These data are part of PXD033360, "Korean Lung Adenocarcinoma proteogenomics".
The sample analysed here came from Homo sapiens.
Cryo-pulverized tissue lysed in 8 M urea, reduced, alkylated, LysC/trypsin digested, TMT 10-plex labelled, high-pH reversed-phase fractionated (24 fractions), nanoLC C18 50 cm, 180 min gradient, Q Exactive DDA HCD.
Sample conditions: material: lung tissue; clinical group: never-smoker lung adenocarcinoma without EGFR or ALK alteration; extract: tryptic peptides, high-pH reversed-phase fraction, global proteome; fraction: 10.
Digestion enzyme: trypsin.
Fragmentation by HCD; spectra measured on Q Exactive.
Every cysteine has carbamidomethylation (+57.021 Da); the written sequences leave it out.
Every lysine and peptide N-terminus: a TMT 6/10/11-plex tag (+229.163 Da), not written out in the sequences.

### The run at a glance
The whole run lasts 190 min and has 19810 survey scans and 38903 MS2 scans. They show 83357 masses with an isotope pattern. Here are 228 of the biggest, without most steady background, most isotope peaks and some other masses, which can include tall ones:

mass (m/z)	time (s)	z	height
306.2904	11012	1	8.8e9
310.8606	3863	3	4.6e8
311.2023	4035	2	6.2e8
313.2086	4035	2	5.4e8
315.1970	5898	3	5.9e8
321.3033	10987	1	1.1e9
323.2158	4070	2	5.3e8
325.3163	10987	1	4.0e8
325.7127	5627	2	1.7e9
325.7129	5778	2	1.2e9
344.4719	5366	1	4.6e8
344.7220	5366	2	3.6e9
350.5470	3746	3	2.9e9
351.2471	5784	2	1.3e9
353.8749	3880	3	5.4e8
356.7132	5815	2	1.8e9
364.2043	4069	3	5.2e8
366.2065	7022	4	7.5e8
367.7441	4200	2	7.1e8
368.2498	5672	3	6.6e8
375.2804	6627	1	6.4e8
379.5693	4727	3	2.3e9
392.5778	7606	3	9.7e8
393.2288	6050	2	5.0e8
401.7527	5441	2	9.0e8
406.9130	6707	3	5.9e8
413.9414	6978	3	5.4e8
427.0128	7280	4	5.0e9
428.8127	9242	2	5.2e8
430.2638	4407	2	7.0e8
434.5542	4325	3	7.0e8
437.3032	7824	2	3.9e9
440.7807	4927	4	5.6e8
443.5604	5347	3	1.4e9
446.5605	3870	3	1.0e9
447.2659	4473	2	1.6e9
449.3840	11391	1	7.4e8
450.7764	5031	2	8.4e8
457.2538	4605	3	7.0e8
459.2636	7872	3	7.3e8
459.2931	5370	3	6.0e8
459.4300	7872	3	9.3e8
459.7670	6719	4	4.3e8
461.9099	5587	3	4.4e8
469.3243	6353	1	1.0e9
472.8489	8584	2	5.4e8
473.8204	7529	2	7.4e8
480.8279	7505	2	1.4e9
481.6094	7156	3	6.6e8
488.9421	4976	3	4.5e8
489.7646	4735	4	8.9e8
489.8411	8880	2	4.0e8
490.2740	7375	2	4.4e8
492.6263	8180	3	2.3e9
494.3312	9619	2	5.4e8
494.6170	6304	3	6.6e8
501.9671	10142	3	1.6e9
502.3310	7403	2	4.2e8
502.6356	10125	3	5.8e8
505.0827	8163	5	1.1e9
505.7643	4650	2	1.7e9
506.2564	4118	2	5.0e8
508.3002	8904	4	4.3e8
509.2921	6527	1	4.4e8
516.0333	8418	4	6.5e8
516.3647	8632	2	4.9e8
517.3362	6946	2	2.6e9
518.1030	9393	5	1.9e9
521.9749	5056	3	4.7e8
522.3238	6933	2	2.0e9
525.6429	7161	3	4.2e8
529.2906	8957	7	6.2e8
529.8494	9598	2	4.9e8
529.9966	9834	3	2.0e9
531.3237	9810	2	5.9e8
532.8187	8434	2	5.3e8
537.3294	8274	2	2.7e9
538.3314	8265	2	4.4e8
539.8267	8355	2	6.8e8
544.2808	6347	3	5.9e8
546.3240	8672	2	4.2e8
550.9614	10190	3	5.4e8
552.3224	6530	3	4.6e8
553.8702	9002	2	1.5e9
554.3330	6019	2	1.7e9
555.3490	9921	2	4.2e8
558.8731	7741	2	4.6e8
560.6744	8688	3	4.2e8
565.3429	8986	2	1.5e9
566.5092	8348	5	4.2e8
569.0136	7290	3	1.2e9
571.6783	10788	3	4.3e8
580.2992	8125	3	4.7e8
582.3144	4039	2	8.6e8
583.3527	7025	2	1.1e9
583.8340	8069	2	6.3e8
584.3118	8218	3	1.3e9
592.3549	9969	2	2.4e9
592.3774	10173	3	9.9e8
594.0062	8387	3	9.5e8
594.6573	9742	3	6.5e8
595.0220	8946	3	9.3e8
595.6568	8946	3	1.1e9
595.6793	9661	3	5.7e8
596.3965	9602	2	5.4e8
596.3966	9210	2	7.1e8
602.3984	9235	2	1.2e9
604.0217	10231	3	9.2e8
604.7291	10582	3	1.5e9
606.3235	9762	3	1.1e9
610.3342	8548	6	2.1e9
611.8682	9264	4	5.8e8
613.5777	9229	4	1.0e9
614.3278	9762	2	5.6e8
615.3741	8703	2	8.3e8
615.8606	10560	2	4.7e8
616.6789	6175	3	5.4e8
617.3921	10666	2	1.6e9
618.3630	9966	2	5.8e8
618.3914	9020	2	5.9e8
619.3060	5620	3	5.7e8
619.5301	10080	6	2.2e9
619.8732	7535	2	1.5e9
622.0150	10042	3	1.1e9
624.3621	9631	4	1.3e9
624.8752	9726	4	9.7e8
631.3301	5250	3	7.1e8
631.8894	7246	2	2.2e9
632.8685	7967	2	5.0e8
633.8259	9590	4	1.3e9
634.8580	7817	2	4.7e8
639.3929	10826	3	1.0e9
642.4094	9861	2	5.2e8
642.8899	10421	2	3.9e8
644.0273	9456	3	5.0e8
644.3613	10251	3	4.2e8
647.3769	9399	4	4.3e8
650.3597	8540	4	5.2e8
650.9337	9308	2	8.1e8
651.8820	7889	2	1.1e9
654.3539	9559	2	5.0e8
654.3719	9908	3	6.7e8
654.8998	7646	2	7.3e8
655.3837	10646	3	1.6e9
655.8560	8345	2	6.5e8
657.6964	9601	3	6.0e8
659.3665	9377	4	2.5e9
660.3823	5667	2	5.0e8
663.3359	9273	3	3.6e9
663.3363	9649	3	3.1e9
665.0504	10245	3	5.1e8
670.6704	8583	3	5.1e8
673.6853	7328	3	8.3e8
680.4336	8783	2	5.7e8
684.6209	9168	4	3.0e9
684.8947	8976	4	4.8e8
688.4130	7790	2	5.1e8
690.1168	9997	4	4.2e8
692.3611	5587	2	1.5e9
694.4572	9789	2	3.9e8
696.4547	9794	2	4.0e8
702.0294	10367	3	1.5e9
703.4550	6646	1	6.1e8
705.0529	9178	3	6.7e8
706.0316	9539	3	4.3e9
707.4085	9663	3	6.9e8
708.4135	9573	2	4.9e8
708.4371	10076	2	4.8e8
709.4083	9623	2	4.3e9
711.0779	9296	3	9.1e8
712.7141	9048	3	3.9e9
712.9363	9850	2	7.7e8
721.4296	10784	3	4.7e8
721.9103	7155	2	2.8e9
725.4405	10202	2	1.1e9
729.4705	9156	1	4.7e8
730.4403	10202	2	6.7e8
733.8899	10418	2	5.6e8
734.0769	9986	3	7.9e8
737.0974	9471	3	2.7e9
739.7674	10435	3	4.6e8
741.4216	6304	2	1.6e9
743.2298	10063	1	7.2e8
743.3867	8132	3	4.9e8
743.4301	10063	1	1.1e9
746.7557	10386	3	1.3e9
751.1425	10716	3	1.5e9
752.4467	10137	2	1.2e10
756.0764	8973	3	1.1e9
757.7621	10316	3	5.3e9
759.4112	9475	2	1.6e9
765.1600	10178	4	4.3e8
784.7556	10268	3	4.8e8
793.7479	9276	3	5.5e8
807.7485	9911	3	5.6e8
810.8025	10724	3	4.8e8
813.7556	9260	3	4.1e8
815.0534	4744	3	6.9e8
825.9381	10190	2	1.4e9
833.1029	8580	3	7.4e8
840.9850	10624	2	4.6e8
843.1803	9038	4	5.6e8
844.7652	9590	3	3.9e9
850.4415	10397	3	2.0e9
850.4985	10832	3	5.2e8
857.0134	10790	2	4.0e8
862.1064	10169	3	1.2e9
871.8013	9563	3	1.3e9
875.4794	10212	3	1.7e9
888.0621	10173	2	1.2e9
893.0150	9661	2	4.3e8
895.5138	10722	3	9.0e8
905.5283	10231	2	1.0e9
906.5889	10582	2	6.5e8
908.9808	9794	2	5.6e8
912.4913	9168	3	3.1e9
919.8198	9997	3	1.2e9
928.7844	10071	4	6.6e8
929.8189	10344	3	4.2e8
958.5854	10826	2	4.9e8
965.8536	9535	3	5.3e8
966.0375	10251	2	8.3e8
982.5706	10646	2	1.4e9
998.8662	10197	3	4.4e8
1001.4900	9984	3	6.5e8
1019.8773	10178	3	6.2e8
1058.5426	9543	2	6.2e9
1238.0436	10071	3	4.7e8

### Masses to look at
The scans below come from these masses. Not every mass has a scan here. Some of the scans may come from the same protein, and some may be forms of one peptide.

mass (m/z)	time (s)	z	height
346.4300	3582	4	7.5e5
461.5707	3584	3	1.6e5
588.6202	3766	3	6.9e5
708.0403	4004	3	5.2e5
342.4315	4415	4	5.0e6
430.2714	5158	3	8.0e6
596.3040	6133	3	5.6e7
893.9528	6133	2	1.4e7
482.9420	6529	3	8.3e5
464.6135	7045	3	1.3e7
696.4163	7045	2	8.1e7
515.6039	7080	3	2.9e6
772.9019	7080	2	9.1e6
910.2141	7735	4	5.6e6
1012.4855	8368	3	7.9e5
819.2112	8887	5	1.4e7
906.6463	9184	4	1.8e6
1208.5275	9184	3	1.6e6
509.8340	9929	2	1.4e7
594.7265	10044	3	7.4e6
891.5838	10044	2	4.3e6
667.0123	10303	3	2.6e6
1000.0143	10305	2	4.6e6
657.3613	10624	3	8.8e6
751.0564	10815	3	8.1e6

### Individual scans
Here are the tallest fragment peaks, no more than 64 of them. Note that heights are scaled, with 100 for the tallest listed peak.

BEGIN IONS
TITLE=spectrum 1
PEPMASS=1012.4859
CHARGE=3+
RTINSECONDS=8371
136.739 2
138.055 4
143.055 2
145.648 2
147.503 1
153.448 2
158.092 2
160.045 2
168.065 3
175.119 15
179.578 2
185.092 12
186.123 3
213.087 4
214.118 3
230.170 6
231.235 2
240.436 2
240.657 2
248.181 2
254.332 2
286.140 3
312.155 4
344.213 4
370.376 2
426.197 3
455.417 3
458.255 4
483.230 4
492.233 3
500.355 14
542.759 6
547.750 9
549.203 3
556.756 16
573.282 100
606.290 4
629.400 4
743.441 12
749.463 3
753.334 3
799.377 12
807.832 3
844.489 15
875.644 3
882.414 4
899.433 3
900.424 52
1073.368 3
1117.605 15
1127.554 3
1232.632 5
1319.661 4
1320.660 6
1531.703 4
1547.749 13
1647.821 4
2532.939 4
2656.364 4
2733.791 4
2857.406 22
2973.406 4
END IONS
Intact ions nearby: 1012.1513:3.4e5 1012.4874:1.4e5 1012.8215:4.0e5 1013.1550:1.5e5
Best match: NNDPEM[+15.9949]TEVNVNNSDCITNEILVR 80%; else NNDPETM[+15.9949]EVNVNNSDCITNEILVR 5%
Two adjacent residues could be the other way round.
Interpreted peaks, assuming the first: y1-NH3 = 158.092 | y1 = 175.119 | internal-DP-CO = 185.092 | internal-VN-CO = 186.123 | internal-DP = 213.087 | internal-VN = 214.118 | cleaved tag = 230.170 | b1 = 344.213 | b2 = 458.255 | y4 = 500.355 | b3 = 573.282 | y5 = 629.400 | y6 = 743.441 | b5 = 799.377 | y7 = 844.489 | b6-CH4SO = 882.414 | y9 = 1117.605 | y10 = 1232.632 | y11 = 1319.661 | y11 isotope = 1320.660 | y13 = 1547.749

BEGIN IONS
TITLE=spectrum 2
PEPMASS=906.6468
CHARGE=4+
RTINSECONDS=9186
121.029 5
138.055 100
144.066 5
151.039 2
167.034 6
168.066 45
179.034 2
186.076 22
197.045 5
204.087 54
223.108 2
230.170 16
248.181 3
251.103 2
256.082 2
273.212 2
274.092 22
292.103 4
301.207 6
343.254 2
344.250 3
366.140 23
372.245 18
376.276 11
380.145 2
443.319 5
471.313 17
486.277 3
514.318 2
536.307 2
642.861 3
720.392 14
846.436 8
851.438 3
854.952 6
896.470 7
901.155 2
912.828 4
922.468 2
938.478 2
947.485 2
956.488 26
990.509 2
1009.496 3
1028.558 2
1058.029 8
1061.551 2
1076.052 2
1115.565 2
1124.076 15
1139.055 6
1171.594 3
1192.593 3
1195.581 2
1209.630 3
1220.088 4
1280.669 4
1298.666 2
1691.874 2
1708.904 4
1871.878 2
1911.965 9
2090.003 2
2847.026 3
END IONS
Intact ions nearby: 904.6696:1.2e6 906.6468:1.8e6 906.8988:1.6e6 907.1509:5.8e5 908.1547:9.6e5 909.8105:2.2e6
Best match: LGN[+1913.6770]WSAMPSCK as its M+1 isotope 90%
Interpreted peaks: HexNAc fragment = 138.055 | HexNAc fragment = 144.066 | HexNAc-2H2O = 168.066 | HexNAc-H2O = 186.076 | HexNAc = 204.087 | cleaved tag = 230.170 | NeuAc-H2O = 274.092 | NeuAc = 292.103 | b1 = 343.254 | HexHexNAc = 366.140 | y1 = 376.276 | b3 = 514.318 | y2 = 536.307 | y4 = 720.392 | y5 = 851.438 | Y0++ = 854.952 | y6 = 922.468 | Y1++ = 956.488 | y7 = 1009.496 | Y2++ = 1058.029 | Y3++ = 1139.055 | y8 = 1195.581 | Y4++ = 1220.088 | Y0 = 1708.904 | Y1 = 1911.965

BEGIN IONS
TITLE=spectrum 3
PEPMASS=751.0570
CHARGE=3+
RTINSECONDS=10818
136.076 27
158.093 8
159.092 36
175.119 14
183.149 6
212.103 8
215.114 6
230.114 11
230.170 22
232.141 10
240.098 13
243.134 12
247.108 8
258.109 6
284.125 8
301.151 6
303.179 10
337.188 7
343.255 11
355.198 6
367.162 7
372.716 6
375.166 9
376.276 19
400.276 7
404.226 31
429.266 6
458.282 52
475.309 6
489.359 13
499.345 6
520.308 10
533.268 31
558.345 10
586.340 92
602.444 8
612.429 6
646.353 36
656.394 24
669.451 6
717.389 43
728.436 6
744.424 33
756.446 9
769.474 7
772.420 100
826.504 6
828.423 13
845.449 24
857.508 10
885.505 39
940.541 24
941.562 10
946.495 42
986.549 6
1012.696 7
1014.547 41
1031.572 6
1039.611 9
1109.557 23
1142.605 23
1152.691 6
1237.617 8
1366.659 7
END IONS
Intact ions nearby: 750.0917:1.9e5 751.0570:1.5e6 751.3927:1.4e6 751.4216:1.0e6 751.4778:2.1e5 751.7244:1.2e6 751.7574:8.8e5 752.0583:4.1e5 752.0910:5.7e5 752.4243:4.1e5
Best match: IDQWLEQYTQAIETAGR 99%
Interpreted peaks: immonium Y = 136.076 | y1-NH3 = 158.093 | immonium W = 159.092 | y1 = 175.119 | internal-TQ-H2O = 212.103 | y2-NH3 = 215.114 | internal-TQ = 230.114 | cleaved tag = 230.170 | y2 = 232.141 | internal-EQ-H2O = 240.098 | internal-LE = 243.134 | internal-EQ = 258.109 | internal-TQA = 301.151 | y3 = 303.179 | b1 = 343.255 | y4 = 404.226 | b2 = 458.282 | y5 = 533.268 | a3 = 558.345 | b3 = 586.340 | y6 = 646.353 | y7 = 717.389 | a4 = 744.424 | b4 = 772.420 | y8-NH3 = 828.423 | y8 = 845.449 | a5 = 857.508 | b5 = 885.505 | y9 = 946.495 | a6 = 986.549 | b6 = 1014.547 | y10 = 1109.557 | b7 = 1142.605 | y11 = 1237.617 | y12 = 1366.659

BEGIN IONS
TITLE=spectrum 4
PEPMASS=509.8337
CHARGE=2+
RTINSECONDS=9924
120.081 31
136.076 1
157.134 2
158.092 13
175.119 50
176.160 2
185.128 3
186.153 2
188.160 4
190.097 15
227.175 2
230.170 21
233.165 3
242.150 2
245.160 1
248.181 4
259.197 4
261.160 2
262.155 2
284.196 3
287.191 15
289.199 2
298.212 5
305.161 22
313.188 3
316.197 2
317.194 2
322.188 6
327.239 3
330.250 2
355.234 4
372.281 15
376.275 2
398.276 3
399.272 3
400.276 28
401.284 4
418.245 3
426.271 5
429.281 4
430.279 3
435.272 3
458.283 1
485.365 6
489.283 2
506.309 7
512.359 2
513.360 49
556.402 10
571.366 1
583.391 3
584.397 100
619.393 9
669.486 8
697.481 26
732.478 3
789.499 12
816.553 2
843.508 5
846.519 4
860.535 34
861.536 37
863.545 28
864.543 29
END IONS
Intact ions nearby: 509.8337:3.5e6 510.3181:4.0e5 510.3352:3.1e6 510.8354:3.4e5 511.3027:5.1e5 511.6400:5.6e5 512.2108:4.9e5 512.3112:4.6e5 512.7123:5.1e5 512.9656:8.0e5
Best match: GILAIFR 99%
Interpreted peaks: immonium F = 120.081 | internal-LA-CO = 157.134 | y1-NH3 = 158.092 | y1 = 175.119 | internal-LA = 185.128 | internal-IL = 227.175 | cleaved tag = 230.170 | internal-IF-CO = 233.165 | a1 = 259.197 | internal-IF = 261.160 | b1 = 287.191 | internal-ILA = 298.212 | y2-NH3 = 305.161 | y2 = 322.188 | a2 = 372.281 | b2 = 400.276 | y3-NH3 = 418.245 | y3 = 435.272 | a3 = 485.365 | y4-NH3 = 489.283 | y4 = 506.309 | b3 = 513.360 | a4 = 556.402 | b4 = 584.397 | y5 = 619.393 | a5 = 669.486 | b5 = 697.481 | y6 = 732.478

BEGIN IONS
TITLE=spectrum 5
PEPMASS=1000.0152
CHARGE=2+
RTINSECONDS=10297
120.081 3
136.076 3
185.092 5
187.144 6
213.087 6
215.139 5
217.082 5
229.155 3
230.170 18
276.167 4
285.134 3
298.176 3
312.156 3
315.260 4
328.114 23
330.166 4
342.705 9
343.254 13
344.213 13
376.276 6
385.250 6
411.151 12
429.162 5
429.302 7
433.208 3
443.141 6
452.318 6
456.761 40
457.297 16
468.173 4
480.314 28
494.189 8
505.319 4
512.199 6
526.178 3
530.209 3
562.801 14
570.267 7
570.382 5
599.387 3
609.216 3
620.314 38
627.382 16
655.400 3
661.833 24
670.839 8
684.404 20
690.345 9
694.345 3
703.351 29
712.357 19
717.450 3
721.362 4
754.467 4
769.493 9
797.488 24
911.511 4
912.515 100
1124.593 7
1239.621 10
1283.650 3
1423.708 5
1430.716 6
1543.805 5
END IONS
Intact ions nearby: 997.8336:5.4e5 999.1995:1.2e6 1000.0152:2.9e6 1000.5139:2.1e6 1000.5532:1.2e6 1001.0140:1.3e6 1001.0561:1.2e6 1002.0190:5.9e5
Best match: LHFGIDPDDTTITDLP 99%
Interpreted peaks: immonium F = 120.081 | internal-DP-CO = 185.092 | internal-TI-CO = 187.144 | internal-DP = 213.087 | internal-TI = 215.139 | internal-DT = 217.082 | y2 = 229.155 | cleaved tag = 230.170 | internal-HF = 285.134 | internal-ITD-H2O = 312.156 | a1 = 315.260 | internal-DPD = 328.114 | internal-ITD = 330.166 | b1 = 343.254 | internal-PDDT = 429.162 | internal-FGID = 433.208 | internal-DPDD = 443.141 | a2 = 452.318 | b2 = 480.314 | internal-PDDTT = 530.209 | b8++ = 562.801 | a3 = 599.387 | b9++ = 620.314 | b3 = 627.382 | b10-H2O++ = 661.833 | b10++ = 670.839 | b4 = 684.404 | b11-H2O++ = 712.357 | b11++ = 721.362 | a5 = 769.493 | b5 = 797.488 | b6 = 912.515 | b8 = 1124.593 | b9 = 1239.621 | b11-H2O = 1423.708

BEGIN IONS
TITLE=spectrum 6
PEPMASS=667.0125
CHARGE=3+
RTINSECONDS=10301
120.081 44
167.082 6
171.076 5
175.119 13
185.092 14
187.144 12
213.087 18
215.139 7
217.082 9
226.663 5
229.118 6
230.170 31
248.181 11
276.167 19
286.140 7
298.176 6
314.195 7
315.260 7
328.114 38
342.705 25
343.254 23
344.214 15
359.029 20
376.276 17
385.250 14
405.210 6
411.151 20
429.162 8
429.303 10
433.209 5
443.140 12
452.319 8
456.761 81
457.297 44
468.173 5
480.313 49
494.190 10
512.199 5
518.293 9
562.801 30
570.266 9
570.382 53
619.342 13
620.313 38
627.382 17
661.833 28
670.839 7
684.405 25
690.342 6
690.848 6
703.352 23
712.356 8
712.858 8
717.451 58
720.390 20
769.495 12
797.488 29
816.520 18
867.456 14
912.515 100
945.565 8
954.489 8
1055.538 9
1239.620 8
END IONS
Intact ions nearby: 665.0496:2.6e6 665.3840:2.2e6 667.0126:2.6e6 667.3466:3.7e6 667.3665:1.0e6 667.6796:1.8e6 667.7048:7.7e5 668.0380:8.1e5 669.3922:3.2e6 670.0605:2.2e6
Same neutral mass as scan 5, in a different charge state and at about the same time. The peaks in common include scan 5's b3, b4, b5, b6, b8++, b9, b9++ and b10++.
Best match: LHFGIDPDDTTITDLP 99%
Interpreted peaks: immonium F = 120.081 | internal-DP-CO = 185.092 | internal-TI-CO = 187.144 | internal-DP = 213.087 | internal-TI = 215.139 | internal-DT = 217.082 | internal-ID = 229.118 | cleaved tag = 230.170 | internal-GID = 286.140 | b3++ = 314.195 | a1 = 315.260 | internal-DPD = 328.114 | b4++ = 342.705 | b1 = 343.254 | internal-PDDT = 429.162 | internal-FGID = 433.209 | internal-DPDD = 443.140 | a2 = 452.319 | b6++ = 456.761 | b2 = 480.313 | b8++ = 562.801 | b9++ = 620.313 | b3 = 627.382 | b10-H2O++ = 661.833 | b10++ = 670.839 | b4 = 684.405 | b11-H2O++ = 712.356 | b11-H2O++ isotope = 712.858 | a5 = 769.495 | b5 = 797.488 | b6 = 912.515 | b9 = 1239.620

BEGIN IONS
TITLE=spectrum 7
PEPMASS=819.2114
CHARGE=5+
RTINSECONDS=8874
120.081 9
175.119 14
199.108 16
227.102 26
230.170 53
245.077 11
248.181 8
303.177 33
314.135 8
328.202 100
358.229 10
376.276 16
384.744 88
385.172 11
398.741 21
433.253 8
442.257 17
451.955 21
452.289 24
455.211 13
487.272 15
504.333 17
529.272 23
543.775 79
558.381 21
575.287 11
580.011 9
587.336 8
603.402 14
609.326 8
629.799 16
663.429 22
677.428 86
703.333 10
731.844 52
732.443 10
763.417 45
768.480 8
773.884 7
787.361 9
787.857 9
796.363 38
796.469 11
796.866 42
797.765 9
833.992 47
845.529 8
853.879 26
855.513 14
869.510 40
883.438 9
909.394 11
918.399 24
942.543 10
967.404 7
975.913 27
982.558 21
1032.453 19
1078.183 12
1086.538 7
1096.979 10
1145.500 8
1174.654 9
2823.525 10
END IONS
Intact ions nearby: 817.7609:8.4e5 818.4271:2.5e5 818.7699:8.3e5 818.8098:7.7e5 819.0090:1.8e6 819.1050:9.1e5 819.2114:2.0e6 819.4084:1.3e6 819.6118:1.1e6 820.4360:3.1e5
Best match: QEM[+15.9949]LLSLKPSEAPELDEDEGFGDWSQRPEQR as its M+1 isotope 95%
Interpreted peaks: immonium F = 120.081 | y1 = 175.119 | cleaved tag = 230.170 | y2 = 303.177 | internal-PSE = 314.135 | b1 = 358.229 | internal-PSEA = 385.172 | internal-PELD = 455.211 | b2 = 487.272 | y4 = 529.272 | y8++ = 543.775 | internal-SLK = 558.381 | y10++ = 629.799 | y11++ = 703.333 | y12++ = 731.844 | y13-H2O++ = 787.361 | y13-NH3++ = 787.857 | y13++ = 796.363 | y13++ isotope = 796.866 | y14++ = 853.879 | y7-NH3 = 883.438 | y15-H2O++ = 909.394 | y15++ = 918.399 | y16-NH3++ = 967.404 | y16++ = 975.913 | y17++ = 1032.453 | y8 = 1086.538 | y18++ = 1096.979 | y19++ = 1145.500

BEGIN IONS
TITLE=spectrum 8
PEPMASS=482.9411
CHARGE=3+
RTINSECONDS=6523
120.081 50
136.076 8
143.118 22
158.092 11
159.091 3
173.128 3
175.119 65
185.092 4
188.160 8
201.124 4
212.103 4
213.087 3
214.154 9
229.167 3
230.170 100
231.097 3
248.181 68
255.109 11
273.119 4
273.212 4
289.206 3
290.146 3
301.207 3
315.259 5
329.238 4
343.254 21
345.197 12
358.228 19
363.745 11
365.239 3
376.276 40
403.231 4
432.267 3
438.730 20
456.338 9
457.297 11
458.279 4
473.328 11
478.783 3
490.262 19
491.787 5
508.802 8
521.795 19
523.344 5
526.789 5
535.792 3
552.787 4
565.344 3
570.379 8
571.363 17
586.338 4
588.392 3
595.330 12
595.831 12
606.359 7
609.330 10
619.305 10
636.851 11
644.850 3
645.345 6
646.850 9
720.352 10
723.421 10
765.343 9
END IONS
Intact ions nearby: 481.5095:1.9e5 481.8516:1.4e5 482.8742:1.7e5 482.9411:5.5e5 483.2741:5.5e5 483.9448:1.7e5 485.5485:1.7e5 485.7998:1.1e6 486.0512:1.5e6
Best match: LIDRTESLN[+0.9840]R 99%
Interpreted peaks: y1-NH3 = 158.092 | y1 = 175.119 | cleaved tag = 230.170 | y2-NH3 = 273.119 | y2 = 290.146 | a1 = 315.259 | b1 = 343.254 | y3 = 403.231 | y7++ = 438.730 | b2 = 456.338 | y4 = 490.262 | y9++ = 552.787 | b3 = 571.363 | y5 = 619.305 | b9++ = 636.851 | y6 = 720.352

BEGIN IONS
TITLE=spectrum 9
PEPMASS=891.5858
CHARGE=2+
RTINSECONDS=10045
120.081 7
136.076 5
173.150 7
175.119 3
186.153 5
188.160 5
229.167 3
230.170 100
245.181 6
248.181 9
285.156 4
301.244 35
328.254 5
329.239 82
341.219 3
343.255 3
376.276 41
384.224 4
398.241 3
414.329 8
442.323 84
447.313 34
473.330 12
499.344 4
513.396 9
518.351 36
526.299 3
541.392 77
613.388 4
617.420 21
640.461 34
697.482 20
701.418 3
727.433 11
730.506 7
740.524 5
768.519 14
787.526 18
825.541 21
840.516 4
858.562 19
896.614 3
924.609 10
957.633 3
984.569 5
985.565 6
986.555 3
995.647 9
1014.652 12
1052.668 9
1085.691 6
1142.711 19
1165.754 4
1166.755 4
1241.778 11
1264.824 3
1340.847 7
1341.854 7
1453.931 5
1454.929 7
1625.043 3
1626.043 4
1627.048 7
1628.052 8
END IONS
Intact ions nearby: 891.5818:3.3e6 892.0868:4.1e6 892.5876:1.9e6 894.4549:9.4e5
Best match: VIVVGAGVAGLVAAK 99%
Interpreted peaks: cleaved tag = 230.170 | internal-VGAG = 285.156 | a1 = 301.244 | b1 = 329.239 | internal-VAGL = 341.219 | y1 = 376.276 | a2 = 414.329 | b2 = 442.323 | y2 = 447.313 | a3 = 513.396 | y3 = 518.351 | b3 = 541.392 | y4 = 617.420 | b4 = 640.461 | b5 = 697.482 | y5 = 730.506 | a6 = 740.524 | b6 = 768.519 | y6 = 787.526 | b7 = 825.541 | y7 = 858.562 | a8 = 896.614 | b8 = 924.609 | y8 = 957.633 | b9 = 995.647 | y9 = 1014.652 | b10 = 1052.668 | y10 = 1085.691 | y11 = 1142.711 | b11 = 1165.754 | b11 isotope = 1166.755 | y12 = 1241.778 | b12 = 1264.824 | y13 = 1340.847 | y13 isotope = 1341.854 | y14 = 1453.931 | y14 isotope = 1454.929

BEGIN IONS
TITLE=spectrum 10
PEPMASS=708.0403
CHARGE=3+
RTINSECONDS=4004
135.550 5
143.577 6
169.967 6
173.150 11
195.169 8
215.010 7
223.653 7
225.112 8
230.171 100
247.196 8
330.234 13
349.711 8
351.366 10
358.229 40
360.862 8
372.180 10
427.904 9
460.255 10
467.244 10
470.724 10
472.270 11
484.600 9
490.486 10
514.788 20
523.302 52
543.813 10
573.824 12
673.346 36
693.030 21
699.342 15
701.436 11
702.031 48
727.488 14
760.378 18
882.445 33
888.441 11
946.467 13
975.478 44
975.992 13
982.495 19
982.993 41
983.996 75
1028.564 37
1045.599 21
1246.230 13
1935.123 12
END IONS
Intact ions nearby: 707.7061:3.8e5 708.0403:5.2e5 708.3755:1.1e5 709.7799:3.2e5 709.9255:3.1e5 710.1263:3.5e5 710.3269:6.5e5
Best match: QNSNSQSTPGSSGQRK as its M+1 isotope 90%
Interpreted peaks: cleaved tag = 230.171 | a1 = 330.234 | b1 = 358.229 | b2 = 472.270 | y8-NH3++ = 514.788 | y8++ = 523.302 | y9++ = 573.824 | b4 = 673.346 | prec-NH3+++ = 702.031 | b5 = 760.378 | y15++ = 882.445 | b6 = 888.441 | b7 = 975.478 | y8-NH3 = 1028.564 | y8 = 1045.599

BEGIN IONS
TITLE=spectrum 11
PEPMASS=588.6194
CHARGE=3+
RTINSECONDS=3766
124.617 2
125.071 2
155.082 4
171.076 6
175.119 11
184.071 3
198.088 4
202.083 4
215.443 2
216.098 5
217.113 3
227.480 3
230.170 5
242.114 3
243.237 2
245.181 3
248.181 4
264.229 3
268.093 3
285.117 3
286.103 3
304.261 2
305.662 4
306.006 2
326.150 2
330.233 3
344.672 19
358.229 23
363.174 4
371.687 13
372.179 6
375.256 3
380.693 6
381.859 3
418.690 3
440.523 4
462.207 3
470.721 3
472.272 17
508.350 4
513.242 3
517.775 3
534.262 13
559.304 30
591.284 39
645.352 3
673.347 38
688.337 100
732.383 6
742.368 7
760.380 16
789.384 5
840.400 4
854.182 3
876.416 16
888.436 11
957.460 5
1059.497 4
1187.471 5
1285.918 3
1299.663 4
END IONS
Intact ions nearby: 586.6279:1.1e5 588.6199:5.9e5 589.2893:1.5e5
Best match: QNSNSQSTPGSSGQR 99%
Interpreted peaks: internal-PG = 155.082 | y1 = 175.119 | internal-NS-H2O = 184.071 | internal-SQ-H2O = 198.088 | internal-NS = 202.083 | internal-SQ = 216.098 | cleaved tag = 230.170 | internal-PGS = 242.114 | a1 = 330.233 | y7++ = 344.672 | b1 = 358.229 | b2 = 472.272 | y5 = 534.262 | b3 = 559.304 | y6 = 591.284 | a4 = 645.352 | b4 = 673.347 | y7 = 688.337 | a5 = 732.383 | b5-H2O = 742.368 | b5 = 760.380 | y8 = 789.384 | y9 = 876.416 | b6 = 888.436 | b7-H2O = 957.460 | b8-NH3 = 1059.497

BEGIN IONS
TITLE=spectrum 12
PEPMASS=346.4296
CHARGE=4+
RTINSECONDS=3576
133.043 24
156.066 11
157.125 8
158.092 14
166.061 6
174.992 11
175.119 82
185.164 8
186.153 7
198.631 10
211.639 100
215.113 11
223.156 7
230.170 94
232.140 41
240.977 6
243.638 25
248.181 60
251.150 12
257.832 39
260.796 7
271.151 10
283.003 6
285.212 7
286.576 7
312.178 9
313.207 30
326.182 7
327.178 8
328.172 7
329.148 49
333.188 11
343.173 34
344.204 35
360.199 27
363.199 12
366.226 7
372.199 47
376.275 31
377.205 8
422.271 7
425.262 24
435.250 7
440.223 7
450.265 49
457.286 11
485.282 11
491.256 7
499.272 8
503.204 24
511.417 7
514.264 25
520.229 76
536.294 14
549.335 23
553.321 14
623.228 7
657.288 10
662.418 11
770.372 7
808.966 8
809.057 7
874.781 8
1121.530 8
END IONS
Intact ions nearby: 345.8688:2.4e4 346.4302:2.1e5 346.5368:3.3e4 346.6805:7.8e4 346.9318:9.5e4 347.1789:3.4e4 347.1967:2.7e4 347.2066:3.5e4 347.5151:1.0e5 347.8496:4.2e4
Best match: M[+15.9949]HVLHCQGR 99%
Interpreted peaks: immonium C(cam) = 133.043 | y1-NH3 = 158.092 | y1 = 175.119 | y2-NH3 = 215.113 | cleaved tag = 230.170 | y2 = 232.140 | y5++ = 329.148 | y3-NH3 = 343.173 | y3 = 360.199 | b1 = 377.205 | b2-CH4SO = 450.265 | y4-NH3 = 503.204 | b2 = 514.264 | y4 = 520.229 | b3-CH4SO = 549.335 | y5 = 657.288 | b4-CH4SO = 662.418 | y6 = 770.372

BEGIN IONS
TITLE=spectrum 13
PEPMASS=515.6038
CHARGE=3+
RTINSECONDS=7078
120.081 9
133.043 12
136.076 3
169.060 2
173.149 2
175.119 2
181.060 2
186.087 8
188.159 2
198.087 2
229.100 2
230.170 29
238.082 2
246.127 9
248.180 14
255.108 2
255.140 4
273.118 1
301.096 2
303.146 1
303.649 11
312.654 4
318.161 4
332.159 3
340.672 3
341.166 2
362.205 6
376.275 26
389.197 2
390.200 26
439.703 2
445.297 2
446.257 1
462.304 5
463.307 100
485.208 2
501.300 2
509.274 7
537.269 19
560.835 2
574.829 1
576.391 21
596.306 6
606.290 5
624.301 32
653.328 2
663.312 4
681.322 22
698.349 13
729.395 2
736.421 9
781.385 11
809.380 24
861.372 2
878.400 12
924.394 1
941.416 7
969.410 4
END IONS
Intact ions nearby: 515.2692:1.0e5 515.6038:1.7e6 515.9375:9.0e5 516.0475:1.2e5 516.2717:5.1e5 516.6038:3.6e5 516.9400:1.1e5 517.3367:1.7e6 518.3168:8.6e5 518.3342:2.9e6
Best match: CFSGQCISK 99%
Interpreted peaks: immonium F = 120.081 | immonium C(cam) = 133.043 | internal-GQ = 186.087 | cleaved tag = 230.170 | internal-SGQ-H2O = 255.108 | internal-SGQ = 273.118 | a1 = 362.205 | y1 = 376.275 | b1 = 390.200 | y2-H2O = 445.297 | y2 = 463.307 | a2 = 509.274 | b2 = 537.269 | y3 = 576.391 | a3 = 596.306 | b3-H2O = 606.290 | b3 = 624.301 | a4 = 653.328 | b4-H2O = 663.312 | b4 = 681.322 | y4 = 736.421 | a5 = 781.385 | b5 = 809.380 | a6 = 941.416 | b6 = 969.410

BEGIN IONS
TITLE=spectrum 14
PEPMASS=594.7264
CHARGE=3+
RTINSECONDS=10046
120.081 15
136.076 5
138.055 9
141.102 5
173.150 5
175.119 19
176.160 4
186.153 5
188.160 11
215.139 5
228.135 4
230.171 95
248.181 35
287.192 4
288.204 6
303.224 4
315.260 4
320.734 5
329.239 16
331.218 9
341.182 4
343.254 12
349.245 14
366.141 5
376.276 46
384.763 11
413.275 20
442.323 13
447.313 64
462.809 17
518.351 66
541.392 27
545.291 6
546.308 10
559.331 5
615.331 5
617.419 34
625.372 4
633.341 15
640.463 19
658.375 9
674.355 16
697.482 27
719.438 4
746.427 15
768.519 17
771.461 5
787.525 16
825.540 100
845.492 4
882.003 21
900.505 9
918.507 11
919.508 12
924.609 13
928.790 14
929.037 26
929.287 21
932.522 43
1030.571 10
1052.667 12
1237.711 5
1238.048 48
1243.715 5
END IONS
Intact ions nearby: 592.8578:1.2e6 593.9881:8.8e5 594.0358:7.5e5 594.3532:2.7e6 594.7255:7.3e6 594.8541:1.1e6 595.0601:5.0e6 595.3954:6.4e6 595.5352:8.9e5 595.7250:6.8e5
The same neutral mass as scan 9, at another charge and at about the same time. The peaks in common include that scan's b7, b8, b10, y1, y2, y3, y4 and y6.
Best match: VIVVGAGVAGLVAAK 99%
Interpreted peaks: internal-VGA = 228.135 | cleaved tag = 230.171 | b1 = 329.239 | y1 = 376.276 | b2 = 442.323 | y2 = 447.313 | y3 = 518.351 | b3 = 541.392 | y4 = 617.419 | b4 = 640.463 | b5 = 697.482 | b6 = 768.519 | y6 = 787.525 | b7 = 825.540 | b8 = 924.609 | b10 = 1052.667

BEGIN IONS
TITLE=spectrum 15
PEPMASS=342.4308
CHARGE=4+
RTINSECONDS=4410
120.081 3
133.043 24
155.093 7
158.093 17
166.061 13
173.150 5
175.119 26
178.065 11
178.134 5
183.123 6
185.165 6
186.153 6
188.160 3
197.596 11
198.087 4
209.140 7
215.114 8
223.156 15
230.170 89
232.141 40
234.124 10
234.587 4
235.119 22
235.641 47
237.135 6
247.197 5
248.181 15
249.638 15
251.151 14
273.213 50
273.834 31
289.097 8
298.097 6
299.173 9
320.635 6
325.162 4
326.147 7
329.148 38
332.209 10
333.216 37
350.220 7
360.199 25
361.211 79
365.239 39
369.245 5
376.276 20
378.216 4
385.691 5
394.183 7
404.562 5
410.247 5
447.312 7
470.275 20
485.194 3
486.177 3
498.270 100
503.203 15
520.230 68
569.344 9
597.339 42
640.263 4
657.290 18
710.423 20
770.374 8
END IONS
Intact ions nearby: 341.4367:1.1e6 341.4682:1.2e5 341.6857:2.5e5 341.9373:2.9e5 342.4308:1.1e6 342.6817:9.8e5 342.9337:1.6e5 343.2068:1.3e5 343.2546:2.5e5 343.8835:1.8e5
Relative to scan 12, this peptide measures about 16.00 Da lighter. Recurring here: that scan's y1, y2, y3, y4, y5, y5++ and y6. Shifted by that mass: that scan's b1 to 361.211, b2 to 498.270.
Best match: MHVLHCQGR 99%
Interpreted peaks: immonium C(cam) = 133.043 | y1-NH3 = 158.093 | y1 = 175.119 | internal-HV-CO = 209.140 | y2-NH3 = 215.114 | internal-LH-CO = 223.156 | cleaved tag = 230.170 | y2 = 232.141 | internal-HV = 237.135 | b2++ = 249.638 | internal-LH = 251.151 | internal-CQ = 289.097 | internal-HC = 298.097 | b3++ = 299.173 | y5-NH3++ = 320.635 | y5++ = 329.148 | a1 = 333.216 | internal-HVL = 350.220 | y3 = 360.199 | b1 = 361.211 | y6++ = 385.691 | a2 = 470.275 | b2 = 498.270 | y4-NH3 = 503.203 | y4 = 520.230 | a3 = 569.344 | b3 = 597.339 | y5-NH3 = 640.263 | y5 = 657.290 | b4 = 710.423 | y6 = 770.374

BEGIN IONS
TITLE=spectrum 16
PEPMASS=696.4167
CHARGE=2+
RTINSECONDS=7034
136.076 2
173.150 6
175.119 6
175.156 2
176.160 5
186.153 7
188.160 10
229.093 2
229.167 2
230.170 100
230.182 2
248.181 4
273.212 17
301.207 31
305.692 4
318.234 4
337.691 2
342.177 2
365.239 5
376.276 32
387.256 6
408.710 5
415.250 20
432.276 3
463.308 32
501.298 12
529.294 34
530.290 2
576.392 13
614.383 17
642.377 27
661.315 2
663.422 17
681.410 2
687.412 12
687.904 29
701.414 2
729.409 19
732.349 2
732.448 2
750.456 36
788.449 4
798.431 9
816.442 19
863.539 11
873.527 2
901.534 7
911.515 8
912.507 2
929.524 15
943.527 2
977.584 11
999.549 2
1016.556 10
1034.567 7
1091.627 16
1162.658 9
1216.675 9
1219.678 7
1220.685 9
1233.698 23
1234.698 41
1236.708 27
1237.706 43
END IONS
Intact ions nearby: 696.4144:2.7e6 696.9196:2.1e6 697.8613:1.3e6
Best match: ANNLSSLSK 99%
Interpreted peaks: internal-NN = 229.093 | cleaved tag = 230.170 | a1 = 273.212 | b1 = 301.207 | internal-NNL = 342.177 | y1 = 376.276 | a2 = 387.256 | b2 = 415.250 | y6++ = 432.276 | y2 = 463.308 | a3 = 501.298 | b3 = 529.294 | y3 = 576.392 | a4 = 614.383 | b4 = 642.377 | y4 = 663.422 | prec-H2O++ = 687.412 | prec-NH3++ = 687.904 | a5 = 701.414 | b5 = 729.409 | y5-H2O = 732.448 | y5 = 750.456 | a6 = 788.449 | b6-H2O = 798.431 | b6 = 816.442 | y6 = 863.539 | a7 = 901.534 | b7-H2O = 911.515 | b7-NH3 = 912.507 | b7 = 929.524 | y7 = 977.584 | b8 = 1016.556 | y8 = 1091.627

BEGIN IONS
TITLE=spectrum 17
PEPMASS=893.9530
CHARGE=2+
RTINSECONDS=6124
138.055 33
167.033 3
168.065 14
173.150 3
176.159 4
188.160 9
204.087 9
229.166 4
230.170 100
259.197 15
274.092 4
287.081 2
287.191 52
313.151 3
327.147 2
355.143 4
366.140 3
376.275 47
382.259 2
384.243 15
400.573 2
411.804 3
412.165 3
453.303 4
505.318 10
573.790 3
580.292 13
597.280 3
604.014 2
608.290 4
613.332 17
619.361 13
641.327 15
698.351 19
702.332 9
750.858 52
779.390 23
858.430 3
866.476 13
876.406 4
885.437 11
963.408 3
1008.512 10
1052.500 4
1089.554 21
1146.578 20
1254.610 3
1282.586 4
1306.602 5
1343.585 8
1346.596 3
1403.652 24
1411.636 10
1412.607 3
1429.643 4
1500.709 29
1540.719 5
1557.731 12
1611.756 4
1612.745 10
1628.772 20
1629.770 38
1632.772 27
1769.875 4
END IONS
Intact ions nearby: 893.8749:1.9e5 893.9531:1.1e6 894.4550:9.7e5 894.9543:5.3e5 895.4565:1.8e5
Best match: GPPCGPVNCNEK 99%
Interpreted peaks: cleaved tag = 230.170 | a1 = 259.197 | b1 = 287.191 | internal-PPC = 355.143 | y1 = 376.275 | b2 = 384.243 | internal-PPCG = 412.165 | a3 = 453.303 | y2 = 505.318 | y8++ = 573.790 | internal-PPCGPV = 608.290 | a4 = 613.332 | y3 = 619.361 | b4 = 641.327 | b5 = 698.351 | y10++ = 702.332 | y11++ = 750.858 | y4 = 779.390 | y5-NH3 = 876.406 | prec-NH3++ = 885.437 | b8 = 1008.512 | y7 = 1089.554 | y8 = 1146.578 | b10 = 1282.586 | y9 = 1306.602 | y10 = 1403.652 | b11 = 1411.636 | y11 = 1500.709

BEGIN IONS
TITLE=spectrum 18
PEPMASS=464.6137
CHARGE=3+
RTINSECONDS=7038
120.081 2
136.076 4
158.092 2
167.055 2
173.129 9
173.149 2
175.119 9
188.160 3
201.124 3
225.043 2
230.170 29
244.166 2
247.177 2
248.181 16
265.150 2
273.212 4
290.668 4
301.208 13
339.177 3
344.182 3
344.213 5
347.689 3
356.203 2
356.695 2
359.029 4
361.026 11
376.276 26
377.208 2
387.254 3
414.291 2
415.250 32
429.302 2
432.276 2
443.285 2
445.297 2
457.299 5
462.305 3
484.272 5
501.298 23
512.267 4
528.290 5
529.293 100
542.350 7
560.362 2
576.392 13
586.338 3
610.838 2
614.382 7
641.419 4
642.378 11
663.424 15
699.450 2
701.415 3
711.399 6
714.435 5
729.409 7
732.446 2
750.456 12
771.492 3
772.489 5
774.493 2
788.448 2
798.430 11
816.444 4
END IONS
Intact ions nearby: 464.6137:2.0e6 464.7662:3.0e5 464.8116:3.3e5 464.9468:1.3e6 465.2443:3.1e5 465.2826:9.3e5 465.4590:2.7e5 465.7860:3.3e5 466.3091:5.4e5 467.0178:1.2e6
Same neutral mass as scan 16, in a different charge state and at about the same time. Recurring here: scan 16's b4, b5, b6, y1, y3, y4, y5 and y6++.
Best match: ANNLSSLSK 99%
Interpreted peaks: internal-LS-CO = 173.129 | internal-LS = 201.124 | cleaved tag = 230.170 | a1 = 273.212 | b1 = 301.208 | y1 = 376.276 | a2 = 387.254 | b2 = 415.250 | y6++ = 432.276 | y2-H2O = 445.297 | a3 = 501.298 | b3-NH3 = 512.267 | b3 = 529.293 | y3 = 576.392 | a4 = 614.382 | b4 = 642.378 | y4 = 663.424 | a5 = 701.415 | b5-H2O = 711.399 | b5 = 729.409 | y5-H2O = 732.446 | y5 = 750.456 | a6 = 788.448 | b6-H2O = 798.430 | b6 = 816.444

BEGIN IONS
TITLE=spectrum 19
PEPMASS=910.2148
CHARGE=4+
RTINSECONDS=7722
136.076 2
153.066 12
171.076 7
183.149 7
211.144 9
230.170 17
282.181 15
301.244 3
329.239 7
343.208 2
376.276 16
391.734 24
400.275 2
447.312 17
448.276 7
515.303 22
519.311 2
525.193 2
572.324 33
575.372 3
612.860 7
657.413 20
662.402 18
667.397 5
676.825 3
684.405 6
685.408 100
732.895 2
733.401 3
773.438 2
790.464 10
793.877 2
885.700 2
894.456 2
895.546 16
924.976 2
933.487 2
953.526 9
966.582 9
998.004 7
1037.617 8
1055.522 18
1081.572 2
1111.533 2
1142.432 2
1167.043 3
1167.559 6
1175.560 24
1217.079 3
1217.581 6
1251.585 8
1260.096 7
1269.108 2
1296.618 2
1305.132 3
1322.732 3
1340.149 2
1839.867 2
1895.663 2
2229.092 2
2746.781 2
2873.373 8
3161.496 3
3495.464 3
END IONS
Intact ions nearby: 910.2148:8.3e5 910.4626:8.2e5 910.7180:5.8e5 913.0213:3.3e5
Best match: VADGLPLAASM[+15.9949]QEDEQSGRDLQQYQSQAK 90%
Interpreted peaks: immonium Y = 136.076 | internal-LP-CO = 183.149 | internal-LP = 211.144 | cleaved tag = 230.170 | internal-PLA = 282.181 | a1 = 301.244 | b1 = 329.239 | y1 = 376.276 | b2 = 400.275 | y2 = 447.312 | b3 = 515.303 | b4 = 572.324 | y3 = 575.372 | a5 = 657.413 | y4 = 662.402 | b5-H2O = 667.397 | b5 = 685.408 | y5-NH3 = 773.438 | y5 = 790.464 | b7 = 895.546 | y14-NH3++ = 924.976 | y14++ = 933.487 | y6 = 953.526 | b8 = 966.582 | y15++ = 998.004 | b9 = 1037.617 | y16++ = 1055.522 | y17-NH3++ = 1111.533 | y18-NH3++ = 1175.560 | y9 = 1322.732

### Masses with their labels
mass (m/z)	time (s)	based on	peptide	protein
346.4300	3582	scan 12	M[+15.9949]HVLHCQGR	C7
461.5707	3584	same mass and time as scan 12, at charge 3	M[+15.9949]HVLHCQGR	C7
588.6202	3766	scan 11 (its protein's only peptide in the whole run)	QNSNSQSTPGSSGQR	POM121 (or a close relative) (rests on one peptide)
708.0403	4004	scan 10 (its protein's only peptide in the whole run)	QNSNSQSTPGSSGQRK as its M+1 isotope	POM121 (or a close relative) (rests on one peptide)
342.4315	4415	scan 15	MHVLHCQGR	C7
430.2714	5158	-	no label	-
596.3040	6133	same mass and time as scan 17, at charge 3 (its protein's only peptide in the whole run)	GPPCGPVNCNEK	PSME1 (rests on one peptide)
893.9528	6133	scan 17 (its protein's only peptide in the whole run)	GPPCGPVNCNEK	PSME1 (rests on one peptide)
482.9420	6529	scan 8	LIDRTESLN[+0.9840]R	LSP1
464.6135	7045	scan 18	ANNLSSLSK	SEC22B
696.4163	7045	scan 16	ANNLSSLSK	SEC22B
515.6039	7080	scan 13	CFSGQCISK	C7
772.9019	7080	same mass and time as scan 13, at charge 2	CFSGQCISK	C7
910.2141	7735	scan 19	VADGLPLAASM[+15.9949]QEDEQSGRDLQQYQSQAK	SEC22B
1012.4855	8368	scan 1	NNDPEM[+15.9949]TEVNVNNSDCITNEILVR (uncertain)	LMOD1, if the peptide is right
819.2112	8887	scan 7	QEM[+15.9949]LLSLKPSEAPELDEDEGFGDWSQRPEQR as its M+1 isotope	LSP1
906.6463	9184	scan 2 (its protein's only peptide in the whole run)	LGN[+1913.6770]WSAMPSCK as its M+1 isotope	APOH (rests on one peptide)
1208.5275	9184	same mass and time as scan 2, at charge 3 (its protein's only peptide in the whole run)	LGN[+1913.6770]WSAMPSCK as its M+1 isotope	APOH (rests on one peptide)
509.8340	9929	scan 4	GILAIFR	LMOD1
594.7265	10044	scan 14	VIVVGAGVAGLVAAK	IL4I1
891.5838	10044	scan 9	VIVVGAGVAGLVAAK	IL4I1
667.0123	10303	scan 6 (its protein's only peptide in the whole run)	LHFGIDPDDTTITDLP	ASRGL1 (rests on one peptide)
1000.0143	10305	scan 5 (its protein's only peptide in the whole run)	LHFGIDPDDTTITDLP	ASRGL1 (rests on one peptide)
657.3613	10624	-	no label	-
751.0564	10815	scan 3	IDQWLEQYTQAIETAGR	LSP1

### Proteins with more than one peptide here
- Scans 3, 7 and 8: 3 peptides of Lymphocyte-specific protein 1 (LSP1, P33241). These scans cover residues 61-91, 198-207 and 227-243 of its 339 residues.
- Scans 10 and 11: 2 peptides of Nuclear envelope pore membrane protein POM 121 (POM121, Q96HA1). These scans cover residues 490-505 of its 1249 residues. Each could also come from a close relative.
- Scans 12, 13 and 15: 2 peptides of Complement component C7 (C7, P10643). These scans cover residues 91-99 and 745-753 of its 843 residues.
- Scans 16, 18 and 19: 2 peptides of Vesicle-trafficking protein SEC22b (SEC22B, O75396). These scans cover residues 10-38 and 170-178 of its 215 residues.